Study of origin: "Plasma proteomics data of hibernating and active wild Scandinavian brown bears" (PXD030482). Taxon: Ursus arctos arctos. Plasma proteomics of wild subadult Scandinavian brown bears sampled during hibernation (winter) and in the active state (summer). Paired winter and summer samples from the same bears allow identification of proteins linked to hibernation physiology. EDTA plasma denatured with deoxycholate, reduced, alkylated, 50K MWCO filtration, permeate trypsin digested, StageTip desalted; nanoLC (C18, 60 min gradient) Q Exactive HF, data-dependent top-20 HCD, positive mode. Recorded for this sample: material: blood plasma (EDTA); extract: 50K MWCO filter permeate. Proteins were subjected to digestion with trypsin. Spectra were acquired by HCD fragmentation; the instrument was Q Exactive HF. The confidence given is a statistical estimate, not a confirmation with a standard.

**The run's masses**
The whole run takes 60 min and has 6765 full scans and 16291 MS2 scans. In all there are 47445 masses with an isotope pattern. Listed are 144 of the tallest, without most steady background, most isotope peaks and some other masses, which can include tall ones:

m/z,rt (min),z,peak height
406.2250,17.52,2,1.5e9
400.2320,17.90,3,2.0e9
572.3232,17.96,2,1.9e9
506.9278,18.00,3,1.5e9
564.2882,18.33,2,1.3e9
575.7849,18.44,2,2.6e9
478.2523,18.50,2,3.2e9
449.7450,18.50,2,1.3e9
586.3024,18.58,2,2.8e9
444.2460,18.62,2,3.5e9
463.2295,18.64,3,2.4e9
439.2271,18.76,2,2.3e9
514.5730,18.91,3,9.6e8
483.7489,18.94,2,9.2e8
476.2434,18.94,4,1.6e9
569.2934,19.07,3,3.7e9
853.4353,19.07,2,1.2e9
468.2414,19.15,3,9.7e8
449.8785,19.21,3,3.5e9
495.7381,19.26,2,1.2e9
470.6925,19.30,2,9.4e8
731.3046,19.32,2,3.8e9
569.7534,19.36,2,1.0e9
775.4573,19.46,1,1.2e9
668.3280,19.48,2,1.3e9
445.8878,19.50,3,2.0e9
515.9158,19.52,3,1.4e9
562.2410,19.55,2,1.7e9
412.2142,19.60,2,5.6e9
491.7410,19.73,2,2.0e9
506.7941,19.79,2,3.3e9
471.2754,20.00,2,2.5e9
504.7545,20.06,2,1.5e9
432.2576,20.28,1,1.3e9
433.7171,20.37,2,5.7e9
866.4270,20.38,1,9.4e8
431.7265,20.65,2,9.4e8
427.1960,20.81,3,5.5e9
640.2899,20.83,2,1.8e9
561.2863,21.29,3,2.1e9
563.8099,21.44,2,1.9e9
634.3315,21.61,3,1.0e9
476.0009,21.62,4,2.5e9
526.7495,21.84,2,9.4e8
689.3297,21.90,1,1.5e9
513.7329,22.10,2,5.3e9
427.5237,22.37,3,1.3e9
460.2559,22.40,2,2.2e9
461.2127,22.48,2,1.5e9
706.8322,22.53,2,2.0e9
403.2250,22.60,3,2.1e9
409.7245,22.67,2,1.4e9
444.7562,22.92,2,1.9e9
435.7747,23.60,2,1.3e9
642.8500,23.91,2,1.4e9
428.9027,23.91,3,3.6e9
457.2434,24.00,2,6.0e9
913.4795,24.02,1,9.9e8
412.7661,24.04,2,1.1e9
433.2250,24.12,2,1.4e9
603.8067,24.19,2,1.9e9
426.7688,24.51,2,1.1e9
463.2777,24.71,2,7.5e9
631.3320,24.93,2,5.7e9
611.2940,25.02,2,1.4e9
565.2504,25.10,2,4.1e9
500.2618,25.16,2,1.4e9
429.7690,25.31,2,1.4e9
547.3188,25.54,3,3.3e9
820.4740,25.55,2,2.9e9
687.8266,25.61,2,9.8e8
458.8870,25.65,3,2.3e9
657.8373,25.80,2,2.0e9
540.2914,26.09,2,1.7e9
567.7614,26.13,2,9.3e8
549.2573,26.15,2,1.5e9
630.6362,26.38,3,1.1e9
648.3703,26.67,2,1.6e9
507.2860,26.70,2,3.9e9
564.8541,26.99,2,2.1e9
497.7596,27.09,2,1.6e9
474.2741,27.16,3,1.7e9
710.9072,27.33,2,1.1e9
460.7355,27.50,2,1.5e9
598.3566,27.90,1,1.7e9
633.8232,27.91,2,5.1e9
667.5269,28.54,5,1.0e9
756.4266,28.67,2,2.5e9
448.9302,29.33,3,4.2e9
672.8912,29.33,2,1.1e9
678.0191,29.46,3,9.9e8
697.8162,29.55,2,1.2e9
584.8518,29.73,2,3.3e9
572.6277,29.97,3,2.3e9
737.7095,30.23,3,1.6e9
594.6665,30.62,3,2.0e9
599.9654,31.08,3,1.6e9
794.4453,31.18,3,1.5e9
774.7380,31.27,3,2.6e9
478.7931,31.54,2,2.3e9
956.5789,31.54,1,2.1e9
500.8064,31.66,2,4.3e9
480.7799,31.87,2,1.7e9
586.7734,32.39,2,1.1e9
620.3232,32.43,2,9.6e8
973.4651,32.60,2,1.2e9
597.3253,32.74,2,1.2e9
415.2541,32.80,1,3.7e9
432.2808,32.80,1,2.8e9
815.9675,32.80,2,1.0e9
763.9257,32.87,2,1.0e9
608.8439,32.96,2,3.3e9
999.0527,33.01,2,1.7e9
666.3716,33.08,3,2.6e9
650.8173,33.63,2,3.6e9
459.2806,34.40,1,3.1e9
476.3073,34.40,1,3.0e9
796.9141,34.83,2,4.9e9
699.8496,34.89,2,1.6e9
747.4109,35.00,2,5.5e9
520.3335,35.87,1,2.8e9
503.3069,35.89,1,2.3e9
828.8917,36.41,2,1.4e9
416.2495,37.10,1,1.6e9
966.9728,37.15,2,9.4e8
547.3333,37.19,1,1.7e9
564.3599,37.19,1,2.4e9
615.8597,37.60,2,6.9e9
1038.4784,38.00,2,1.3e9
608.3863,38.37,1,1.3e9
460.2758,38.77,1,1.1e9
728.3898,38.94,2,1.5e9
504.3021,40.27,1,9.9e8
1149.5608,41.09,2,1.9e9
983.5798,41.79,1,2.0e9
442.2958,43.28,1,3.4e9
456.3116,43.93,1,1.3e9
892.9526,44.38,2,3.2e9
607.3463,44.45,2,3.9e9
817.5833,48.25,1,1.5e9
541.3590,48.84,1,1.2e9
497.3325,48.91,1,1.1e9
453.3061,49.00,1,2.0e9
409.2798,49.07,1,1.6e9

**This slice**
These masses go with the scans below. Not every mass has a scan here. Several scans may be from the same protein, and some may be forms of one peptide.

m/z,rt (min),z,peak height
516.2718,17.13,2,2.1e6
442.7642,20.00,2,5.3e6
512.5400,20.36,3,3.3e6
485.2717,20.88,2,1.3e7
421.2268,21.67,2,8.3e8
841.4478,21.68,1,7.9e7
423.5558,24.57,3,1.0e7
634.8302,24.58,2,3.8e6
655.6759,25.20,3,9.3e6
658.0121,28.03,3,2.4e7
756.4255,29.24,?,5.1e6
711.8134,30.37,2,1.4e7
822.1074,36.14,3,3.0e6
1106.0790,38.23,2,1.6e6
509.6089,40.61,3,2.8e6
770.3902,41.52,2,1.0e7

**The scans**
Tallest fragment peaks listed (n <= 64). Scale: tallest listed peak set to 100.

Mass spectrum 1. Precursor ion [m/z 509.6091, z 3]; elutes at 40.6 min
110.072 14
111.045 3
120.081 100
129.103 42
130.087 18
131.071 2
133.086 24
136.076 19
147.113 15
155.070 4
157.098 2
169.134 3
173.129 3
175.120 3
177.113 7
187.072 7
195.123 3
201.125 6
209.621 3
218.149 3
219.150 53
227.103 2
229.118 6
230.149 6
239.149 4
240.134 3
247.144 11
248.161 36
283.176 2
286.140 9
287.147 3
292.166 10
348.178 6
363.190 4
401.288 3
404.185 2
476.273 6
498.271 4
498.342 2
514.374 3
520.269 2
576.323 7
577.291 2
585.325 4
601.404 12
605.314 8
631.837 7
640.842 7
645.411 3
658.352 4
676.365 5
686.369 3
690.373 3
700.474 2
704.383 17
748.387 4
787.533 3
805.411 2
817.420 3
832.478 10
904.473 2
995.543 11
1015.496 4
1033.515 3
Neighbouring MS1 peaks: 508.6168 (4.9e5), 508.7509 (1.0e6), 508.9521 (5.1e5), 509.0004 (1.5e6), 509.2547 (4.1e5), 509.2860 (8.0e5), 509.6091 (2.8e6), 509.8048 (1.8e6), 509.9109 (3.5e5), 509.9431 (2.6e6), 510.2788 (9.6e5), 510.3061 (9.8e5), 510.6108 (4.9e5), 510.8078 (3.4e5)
Fragment annotation:
120.081  Imm-F
219.150  a(2)
129.103  y(1)-18
248.161  y(2)
136.076  Imm-Y
130.087  y(1)-17
704.383  y(6)
147.113  y(1)
247.144  b(2)
995.543  y(8)
832.478  y(7)
292.166  internal YK
286.140  internal VEG
605.314  y(5)
187.072  internal EG
631.837  y(11)-18^2
576.323  y(10)^2
640.842  y(11)^2
230.149  y(2)-18
229.118  internal VE
201.125  internal VE-28
476.273  y(4)
363.190  y(3)
498.271  y(8)^2
686.369  y(6)-18
690.373  y(12)^2
157.098  internal GV
Call: FVEGVYKVELDTK
Conf.: near certain, 99%
Other candidates: none in contention

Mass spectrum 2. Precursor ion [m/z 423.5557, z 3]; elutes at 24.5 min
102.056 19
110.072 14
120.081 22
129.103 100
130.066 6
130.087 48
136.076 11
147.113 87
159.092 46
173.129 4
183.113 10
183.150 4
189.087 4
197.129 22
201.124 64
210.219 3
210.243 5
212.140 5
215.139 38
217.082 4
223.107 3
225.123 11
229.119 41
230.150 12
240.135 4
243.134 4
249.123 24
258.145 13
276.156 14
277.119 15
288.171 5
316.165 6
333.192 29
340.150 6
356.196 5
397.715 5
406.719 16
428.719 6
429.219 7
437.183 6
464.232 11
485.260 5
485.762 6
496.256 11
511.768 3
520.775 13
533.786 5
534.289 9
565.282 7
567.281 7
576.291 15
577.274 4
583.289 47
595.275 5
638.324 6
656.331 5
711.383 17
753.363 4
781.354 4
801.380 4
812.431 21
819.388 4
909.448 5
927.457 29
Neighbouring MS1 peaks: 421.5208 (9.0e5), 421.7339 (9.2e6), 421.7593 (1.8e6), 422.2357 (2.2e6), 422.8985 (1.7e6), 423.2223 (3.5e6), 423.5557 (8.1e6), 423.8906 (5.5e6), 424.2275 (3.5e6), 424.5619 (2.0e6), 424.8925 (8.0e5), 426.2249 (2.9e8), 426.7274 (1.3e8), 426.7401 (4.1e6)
Fragment annotation:
129.103  y(1)-18
147.113  y(1)
201.124  a(2)
130.087  y(1)-17
583.289  y(4)
159.092  Imm-W
229.119  b(2)
215.139  internal EL-28
927.457  y(7)
333.192  y(2)
812.431  y(6)
102.056  Imm-E
711.383  y(5)
406.719  y(6)^2
576.291  y(9)-18^2
520.775  y(8)^2
230.150  internal TK
136.076  Imm-Y
225.123  internal EL-18
496.256  y(3)
464.232  y(7)^2
565.282  y(4)-18
437.183  internal SYW
316.165  y(2)-17
909.448  y(7)-18
356.196  y(5)^2
397.715  y(6)-18^2
212.140  internal TK-18
189.087  internal DT-28
217.082  internal DT
243.134  internal EL
511.768  y(8)-18^2
Call: VELDTKSYWK
Conf.: near certain, 99%
Other candidates: none in contention

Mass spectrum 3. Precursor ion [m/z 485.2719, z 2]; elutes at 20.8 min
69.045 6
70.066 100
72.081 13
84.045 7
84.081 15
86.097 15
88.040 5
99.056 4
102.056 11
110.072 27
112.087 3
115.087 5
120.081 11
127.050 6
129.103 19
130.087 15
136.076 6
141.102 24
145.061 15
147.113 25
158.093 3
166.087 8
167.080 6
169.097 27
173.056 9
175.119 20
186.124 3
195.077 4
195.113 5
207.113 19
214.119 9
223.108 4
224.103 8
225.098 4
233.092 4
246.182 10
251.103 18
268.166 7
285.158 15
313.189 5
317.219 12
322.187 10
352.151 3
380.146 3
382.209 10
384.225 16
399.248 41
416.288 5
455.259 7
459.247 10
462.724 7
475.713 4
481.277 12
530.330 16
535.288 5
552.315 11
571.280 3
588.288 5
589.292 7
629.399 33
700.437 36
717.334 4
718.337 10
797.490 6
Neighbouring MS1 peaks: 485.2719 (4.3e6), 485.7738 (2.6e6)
Fragment annotation:
70.066  Imm-P
399.248  y(8)^2
700.437  y(7)
629.399  y(6)
169.097  internal PA
147.113  y(1)
141.102  internal PA-28
129.103  y(1)-18
384.225  internal AVNV
530.330  y(5)
285.158  internal AVN
145.061  a(2)
84.081  Imm-K-17
130.087  y(1)-17
72.081  Imm-V
317.219  y(3)
481.277  internal PAVNV
552.315  internal PAVNVA
246.182  y(2)
382.209  internal PAVN
214.119  internal VN
173.056  b(2)
268.166  internal PAV
797.490  y(8)
416.288  y(4)
313.189  internal VNV
186.124  internal VN-28
Call: GS(fo)PAVNVAVK
Conf.: toss-up, 50%
Other candidates: (fo)-GSPAVNVAVK (long shot, 35%)
Positional isomers that this scan does not fully resolve.

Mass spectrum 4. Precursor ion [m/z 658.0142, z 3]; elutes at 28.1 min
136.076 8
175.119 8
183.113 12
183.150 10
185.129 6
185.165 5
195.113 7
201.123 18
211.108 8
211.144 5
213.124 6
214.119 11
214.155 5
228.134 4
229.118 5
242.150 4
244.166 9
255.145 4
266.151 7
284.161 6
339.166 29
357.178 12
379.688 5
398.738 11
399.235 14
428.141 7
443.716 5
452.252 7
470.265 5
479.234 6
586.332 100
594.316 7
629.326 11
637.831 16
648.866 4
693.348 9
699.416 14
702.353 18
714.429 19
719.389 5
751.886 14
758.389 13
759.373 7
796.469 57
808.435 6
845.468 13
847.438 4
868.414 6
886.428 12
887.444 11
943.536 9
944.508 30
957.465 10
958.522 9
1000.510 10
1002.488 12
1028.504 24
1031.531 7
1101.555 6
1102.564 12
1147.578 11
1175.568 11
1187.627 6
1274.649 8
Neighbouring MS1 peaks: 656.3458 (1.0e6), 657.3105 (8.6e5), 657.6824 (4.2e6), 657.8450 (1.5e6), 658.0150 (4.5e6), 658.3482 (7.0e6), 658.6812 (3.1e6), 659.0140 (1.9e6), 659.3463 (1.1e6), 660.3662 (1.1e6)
Fragment annotation:
586.332  y(6)
796.469  y(8)
1028.504  b(9)
201.123  internal TV
699.416  y(7)
399.235  b(3)
183.113  internal TV-18
886.428  b(7)
629.326  b(5)
1147.578  a(10)
398.738  y(8)^2
1175.568  b(10)
183.150  internal PL-28
1000.510  a(9)
957.465  b(8)
943.536  y(9)
175.119  y(1)
868.414  b(7)-18
479.234  b(8)^2
379.688  b(6)^2
211.144  internal PL
443.716  b(7)^2
255.145  y(2)-17
228.134  y(4)-17^2
Call: RLETEEQAAFPLGGTVPR with an M+1 precursor
Conf.: near certain, 99%
Other candidates: none in contention

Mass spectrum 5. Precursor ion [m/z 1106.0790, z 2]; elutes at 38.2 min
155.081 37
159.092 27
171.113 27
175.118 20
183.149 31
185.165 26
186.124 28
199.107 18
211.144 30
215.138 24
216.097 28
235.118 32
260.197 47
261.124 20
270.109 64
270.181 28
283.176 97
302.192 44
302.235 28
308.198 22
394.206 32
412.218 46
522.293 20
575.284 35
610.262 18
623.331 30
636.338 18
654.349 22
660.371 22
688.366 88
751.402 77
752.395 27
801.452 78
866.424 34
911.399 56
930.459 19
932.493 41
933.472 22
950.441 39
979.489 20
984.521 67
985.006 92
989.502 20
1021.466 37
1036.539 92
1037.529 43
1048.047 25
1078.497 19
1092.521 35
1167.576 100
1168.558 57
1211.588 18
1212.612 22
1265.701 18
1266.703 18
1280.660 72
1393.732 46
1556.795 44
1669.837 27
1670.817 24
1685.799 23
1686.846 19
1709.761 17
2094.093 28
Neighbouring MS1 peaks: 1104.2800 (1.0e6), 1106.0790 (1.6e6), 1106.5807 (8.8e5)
Fragment annotation:
1167.576  y(11)
283.176  internal PGK
1036.539  y(10)
688.366  y(13)-18^2
751.402  y(7)
1280.660  y(12)
984.521  y(18)^2
260.197  y(2)
412.218  internal EPGK
1393.732  y(13)
1556.795  y(14)
575.284  y(11)-18^2
866.424  y(8)
623.331  y(5)
1670.817  b(16)-18
215.138  a(2)
654.349  b(6)
522.293  y(4)
636.338  b(6)-18
Call: LEPGKEYLIMGLDGATFDLK with an M+1 precursor
Conf.: near certain, 99%
Other candidates: none in contention

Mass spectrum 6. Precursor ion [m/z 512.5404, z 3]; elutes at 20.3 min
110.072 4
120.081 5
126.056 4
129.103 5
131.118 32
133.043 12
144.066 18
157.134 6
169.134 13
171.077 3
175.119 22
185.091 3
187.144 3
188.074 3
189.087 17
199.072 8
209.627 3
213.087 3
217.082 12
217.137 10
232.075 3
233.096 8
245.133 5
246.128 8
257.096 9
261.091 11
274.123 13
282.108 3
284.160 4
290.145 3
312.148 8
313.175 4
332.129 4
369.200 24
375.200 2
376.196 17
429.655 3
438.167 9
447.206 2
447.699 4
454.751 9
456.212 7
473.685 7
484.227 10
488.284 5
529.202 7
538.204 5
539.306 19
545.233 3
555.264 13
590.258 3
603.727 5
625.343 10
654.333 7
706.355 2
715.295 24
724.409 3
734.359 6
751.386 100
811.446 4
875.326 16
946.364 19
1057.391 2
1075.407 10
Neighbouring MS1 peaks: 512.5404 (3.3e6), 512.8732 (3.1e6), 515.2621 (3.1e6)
Fragment annotation:
369.200  y(3)
715.295  y(6)
175.119  y(1)
946.364  y(8)
189.087  a(2)
875.326  y(7)
555.264  y(5)
133.043  Imm-C(cam)
217.082  b(2)
484.227  y(4)
1075.407  y(9)
438.167  y(7)^2
199.072  b(2)-18
473.685  y(8)^2
529.202  y(9)-18^2
603.727  y(10)^2
538.204  y(9)^2
332.129  internal MEA
110.072  Imm-H
429.655  y(7)-17^2
1057.391  y(9)-18
Call: DTLMEAC(cam)C(cam)ADGHR
Conf.: near certain, 99%
Other candidates: none in contention

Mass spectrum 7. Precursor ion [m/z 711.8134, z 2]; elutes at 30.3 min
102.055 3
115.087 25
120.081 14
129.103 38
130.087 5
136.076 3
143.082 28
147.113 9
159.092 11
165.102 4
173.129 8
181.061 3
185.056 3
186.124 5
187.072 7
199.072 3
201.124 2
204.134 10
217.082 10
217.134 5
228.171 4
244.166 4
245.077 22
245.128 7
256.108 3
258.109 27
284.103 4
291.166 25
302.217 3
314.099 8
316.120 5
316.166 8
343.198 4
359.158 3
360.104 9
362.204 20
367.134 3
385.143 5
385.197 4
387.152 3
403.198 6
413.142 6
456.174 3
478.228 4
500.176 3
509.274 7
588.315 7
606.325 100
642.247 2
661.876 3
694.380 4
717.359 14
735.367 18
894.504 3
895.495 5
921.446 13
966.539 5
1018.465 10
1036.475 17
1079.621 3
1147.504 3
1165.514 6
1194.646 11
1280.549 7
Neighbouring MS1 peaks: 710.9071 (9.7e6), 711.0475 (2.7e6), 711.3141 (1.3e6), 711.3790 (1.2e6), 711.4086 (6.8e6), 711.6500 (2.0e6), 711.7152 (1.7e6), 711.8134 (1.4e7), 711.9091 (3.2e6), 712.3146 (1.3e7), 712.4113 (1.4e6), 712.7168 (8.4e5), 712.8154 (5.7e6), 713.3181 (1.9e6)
Fragment annotation:
606.325  y(6)
129.103  y(1)-18
143.082  b(2)
258.109  b(3)
115.087  a(2)
291.166  y(3)
245.077  internal DE
362.204  y(4)
735.367  y(7)
1036.475  y(9)
120.081  Imm-F
717.359  y(7)-18
921.446  y(8)
159.092  Imm-W
1018.465  y(9)-18
217.082  internal DE-28
204.134  y(2)
147.113  y(1)
360.104  internal DES(fo)
316.166  internal PFA
588.315  y(6)-18
1280.549  y(11)
245.128  internal PF
509.274  y(5)
187.072  internal AD
1165.514  y(10)
403.198  internal PFAS
217.134  internal PF-28
186.124  y(2)-18
130.087  y(1)-17
102.055  Imm-E
1147.504  y(10)-18
387.152  b(4)
359.158  a(4)
Call: AADES(fo)WEPFASGK
Conf.: very likely, 90%
Other candidates: none in contention

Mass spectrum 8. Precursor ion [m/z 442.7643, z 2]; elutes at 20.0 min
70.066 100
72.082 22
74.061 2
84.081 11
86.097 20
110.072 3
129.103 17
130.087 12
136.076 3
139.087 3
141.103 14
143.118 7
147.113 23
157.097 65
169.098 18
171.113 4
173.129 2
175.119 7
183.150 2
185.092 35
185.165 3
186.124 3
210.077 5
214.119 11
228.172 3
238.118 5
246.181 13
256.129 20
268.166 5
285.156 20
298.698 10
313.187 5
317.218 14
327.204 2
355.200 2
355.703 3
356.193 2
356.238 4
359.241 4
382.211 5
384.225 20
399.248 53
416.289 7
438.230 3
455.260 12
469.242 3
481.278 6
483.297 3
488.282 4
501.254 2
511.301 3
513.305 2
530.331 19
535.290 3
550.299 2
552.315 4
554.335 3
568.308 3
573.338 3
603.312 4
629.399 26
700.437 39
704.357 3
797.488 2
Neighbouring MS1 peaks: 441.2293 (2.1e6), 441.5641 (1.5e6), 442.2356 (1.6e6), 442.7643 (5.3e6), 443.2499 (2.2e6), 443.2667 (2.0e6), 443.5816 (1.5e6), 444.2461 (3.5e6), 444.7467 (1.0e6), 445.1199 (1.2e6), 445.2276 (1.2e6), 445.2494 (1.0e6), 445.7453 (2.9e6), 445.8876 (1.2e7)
Fragment annotation:
70.066  Imm-P
157.097  a(2)
399.248  y(8)^2
700.437  y(7)
185.092  b(2)
629.399  y(6)
147.113  y(1)
72.082  Imm-V
256.129  b(3)
285.156  internal AVN
384.225  internal AVNV
530.331  y(5)
169.098  internal PA
129.103  y(1)-18
317.218  y(3)
141.103  internal PA-28
246.181  y(2)
130.087  y(1)-17
84.081  Imm-K-17
214.119  internal VN
143.118  internal AV-28
416.289  y(4)
481.278  internal PAVNV
238.118  b(3)-18
268.166  internal PAV
382.211  internal PAVN
313.187  internal VNV
552.315  internal PAVNVA
171.113  internal AV
186.124  internal VN-28
228.172  y(2)-18
469.242  b(5)
568.308  b(6)
327.204  a(4)
513.305  y(5)-17
797.488  y(8)
355.200  b(4)
550.299  b(6)-18
Call: SPAVNVAVK
Conf.: near certain, 99%
Other candidates: none in contention

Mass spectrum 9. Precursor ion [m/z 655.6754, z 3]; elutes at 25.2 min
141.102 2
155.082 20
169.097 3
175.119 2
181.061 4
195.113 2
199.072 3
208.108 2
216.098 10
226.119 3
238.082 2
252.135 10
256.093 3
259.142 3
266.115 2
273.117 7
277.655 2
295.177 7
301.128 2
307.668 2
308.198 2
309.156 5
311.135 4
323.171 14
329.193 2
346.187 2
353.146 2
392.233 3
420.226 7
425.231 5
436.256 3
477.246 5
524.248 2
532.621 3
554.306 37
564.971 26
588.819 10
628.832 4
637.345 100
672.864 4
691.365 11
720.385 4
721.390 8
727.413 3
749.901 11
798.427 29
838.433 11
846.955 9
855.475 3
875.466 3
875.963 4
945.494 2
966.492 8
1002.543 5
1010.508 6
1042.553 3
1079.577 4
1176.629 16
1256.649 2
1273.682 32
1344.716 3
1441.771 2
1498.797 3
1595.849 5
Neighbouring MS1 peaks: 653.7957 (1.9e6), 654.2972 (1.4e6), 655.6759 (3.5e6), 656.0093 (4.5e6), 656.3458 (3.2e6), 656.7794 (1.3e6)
Fragment annotation:
637.345  y(11)^2
554.306  y(5)
1273.682  y(11)
798.427  y(15)^2
564.971  y(16)^3
155.082  internal GP
1176.629  y(10)
323.171  internal PGPA
838.433  y(7)
749.901  y(14)^2
691.365  y(6)
252.135  internal GPP
588.819  y(10)^2
216.098  b(2)
846.955  y(16)^2
966.492  y(8)
721.390  y(13)^2
420.226  internal PPGPA
273.117  b(3)
1595.849  y(15)
309.156  internal GPPG
672.864  y(12)^2
628.832  y(11)-17^2
720.385  internal PPLQFH
1079.577  y(9)
875.963  y(17)^2 13C
436.256  internal PPLQ
169.097  internal PA
1498.797  y(14)
226.119  internal PQ
1344.716  y(12)
199.072  b(2)-17
875.466  y(17)^2
256.093  b(3)-17
329.193  y(3)
353.146  b(4)-17
141.102  internal PA-28
1441.771  y(13)
346.187  y(6)^2
175.119  y(1)
277.655  y(5)^2
1256.649  b(13)-18
195.113  internal PP
524.248  b(6)
308.198  internal PPL
Call: SQGPPGPAPPLQFHPQGPR
Conf.: near certain, 99%
Other candidates: none in contention

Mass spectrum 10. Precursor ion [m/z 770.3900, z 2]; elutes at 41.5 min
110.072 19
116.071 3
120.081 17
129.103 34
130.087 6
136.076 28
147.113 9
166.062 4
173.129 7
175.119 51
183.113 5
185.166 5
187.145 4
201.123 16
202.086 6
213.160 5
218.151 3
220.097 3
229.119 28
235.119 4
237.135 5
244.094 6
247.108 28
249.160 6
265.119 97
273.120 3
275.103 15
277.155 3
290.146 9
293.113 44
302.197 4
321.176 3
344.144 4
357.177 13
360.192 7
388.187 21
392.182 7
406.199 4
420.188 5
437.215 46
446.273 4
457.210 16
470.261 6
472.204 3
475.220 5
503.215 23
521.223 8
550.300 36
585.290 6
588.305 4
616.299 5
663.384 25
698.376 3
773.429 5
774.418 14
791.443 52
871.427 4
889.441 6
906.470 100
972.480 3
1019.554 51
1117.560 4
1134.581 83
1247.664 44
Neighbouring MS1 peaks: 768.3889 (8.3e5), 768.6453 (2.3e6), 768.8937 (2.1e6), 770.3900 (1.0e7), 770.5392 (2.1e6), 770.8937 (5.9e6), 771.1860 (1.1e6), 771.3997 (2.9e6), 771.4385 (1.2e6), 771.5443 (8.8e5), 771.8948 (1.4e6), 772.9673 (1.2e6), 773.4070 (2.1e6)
Fragment annotation:
906.470  y(7)
265.119  a(2)
1134.581  y(9)
791.443  y(6)
175.119  y(1)
1019.554  y(8)
437.215  y(3)
1247.664  y(10)
293.113  b(2)
550.300  y(4)
136.076  Imm-Y
229.119  internal LD
663.384  y(5)
503.215  b(4)-18
388.187  b(3)-18
120.081  Imm-F
201.123  internal LD-28
275.103  b(2)-18
774.418  y(6)-17
357.177  internal IDQ
290.146  y(2)
521.223  b(4)
392.182  internal YLD
249.160  internal YL-28
889.441  y(7)-17
244.094  internal DQ
470.261  internal IDQL
420.188  y(3)-17
773.429  y(6)-18
616.299  b(5)-18
1117.560  y(9)-17
344.144  internal DID
406.199  b(3)
277.155  internal YL
472.204  internal DIDQ
273.120  y(2)-17
Call: EYLDIDQLIFDR
Conf.: near certain, 99%
Other candidates: none in contention

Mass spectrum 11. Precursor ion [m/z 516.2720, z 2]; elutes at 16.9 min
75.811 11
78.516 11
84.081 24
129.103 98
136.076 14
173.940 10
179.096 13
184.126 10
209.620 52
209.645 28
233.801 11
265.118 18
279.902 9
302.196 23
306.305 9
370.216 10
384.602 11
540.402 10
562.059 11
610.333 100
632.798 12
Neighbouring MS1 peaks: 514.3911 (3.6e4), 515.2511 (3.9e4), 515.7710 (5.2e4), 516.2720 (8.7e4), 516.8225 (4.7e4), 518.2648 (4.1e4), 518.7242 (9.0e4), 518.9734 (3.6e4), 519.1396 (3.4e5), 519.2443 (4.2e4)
Fragment annotation:
610.333  y(5)
84.081  Imm-K-17
136.076  Imm-Y
Call: KEYYSKGR with an M+1 precursor
Conf.: toss-up, 50%
Other candidates: none in contention

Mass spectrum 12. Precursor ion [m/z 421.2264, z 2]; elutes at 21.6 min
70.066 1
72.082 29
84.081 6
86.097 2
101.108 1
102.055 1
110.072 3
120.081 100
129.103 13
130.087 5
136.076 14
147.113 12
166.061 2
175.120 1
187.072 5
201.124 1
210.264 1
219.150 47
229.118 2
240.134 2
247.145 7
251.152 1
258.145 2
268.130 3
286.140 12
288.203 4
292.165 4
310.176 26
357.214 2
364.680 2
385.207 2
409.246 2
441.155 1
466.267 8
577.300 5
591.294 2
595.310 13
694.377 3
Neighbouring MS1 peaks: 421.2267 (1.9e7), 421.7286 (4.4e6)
Against scan 1, the neutral mass is about 685.37 Da lighter. Recurring here: that scan's b(2) and y(1). Shifted by that mass: that scan's y(8) to 310.176 (y(2) here).
Fragment annotation:
120.081  Imm-F
219.150  a(2)
72.082  Imm-V
310.176  y(2)
136.076  Imm-Y
595.310  y(5)
129.103  y(1)-18
286.140  internal VEG
147.113  y(1)
466.267  y(4)
247.145  b(2)
84.081  Imm-K-17
187.072  internal EG
577.300  y(5)-18
130.087  y(1)-17
292.165  y(2)-18
694.377  y(6)
268.130  internal VEG-18
229.118  internal VE
409.246  y(3)
385.207  internal VEGV
102.055  Imm-E
201.124  internal VE-28
101.108  Imm-K
Call: FVEGVYK
Conf.: near certain, 99%
Other candidates: none in contention

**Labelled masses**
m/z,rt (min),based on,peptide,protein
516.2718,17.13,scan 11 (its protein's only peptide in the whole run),KEYYSKGR with an M+1 precursor (only a guess),"Uncharacterized protein (A0A452RID6), if the peptide is right (rests on one peptide)"
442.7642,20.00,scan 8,SPAVNVAVK,TTR
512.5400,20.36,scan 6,DTLMEAC(cam)C(cam)ADGHR,FBLN1
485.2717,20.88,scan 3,GS(fo)PAVNVAVK (site uncertain),TTR
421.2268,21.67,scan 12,FVEGVYK,TTR
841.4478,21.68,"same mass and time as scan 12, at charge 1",FVEGVYK,TTR
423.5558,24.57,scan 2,VELDTKSYWK,TTR
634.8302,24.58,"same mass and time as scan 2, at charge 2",VELDTKSYWK,TTR
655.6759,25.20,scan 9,SQGPPGPAPPLQFHPQGPR,AOC3
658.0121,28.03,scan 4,RLETEEQAAFPLGGTVPR with an M+1 precursor,AOC3
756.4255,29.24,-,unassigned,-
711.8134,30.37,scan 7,AADES(fo)WEPFASGK,TTR
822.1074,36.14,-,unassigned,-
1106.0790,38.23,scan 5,LEPGKEYLIMGLDGATFDLK with an M+1 precursor,C4A
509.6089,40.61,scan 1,FVEGVYKVELDTK,TTR
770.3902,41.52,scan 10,EYLDIDQLIFDR,AOC3

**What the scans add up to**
- Scans 1, 2, 3, 7, 8 and 12: 6 peptides of Transthyretin (TTR, A0A384C416, Ursus maritimus). These scans cover residues 42-51, 56-68 and 84-100 of its 147 residues.
- Scans 4, 9 and 10: 3 peptides of Amine oxidase (AOC3, A0A384CYK7, Ursus maritimus). These scans cover residues 172-183, 301-319 and 565-582 of its 760 residues.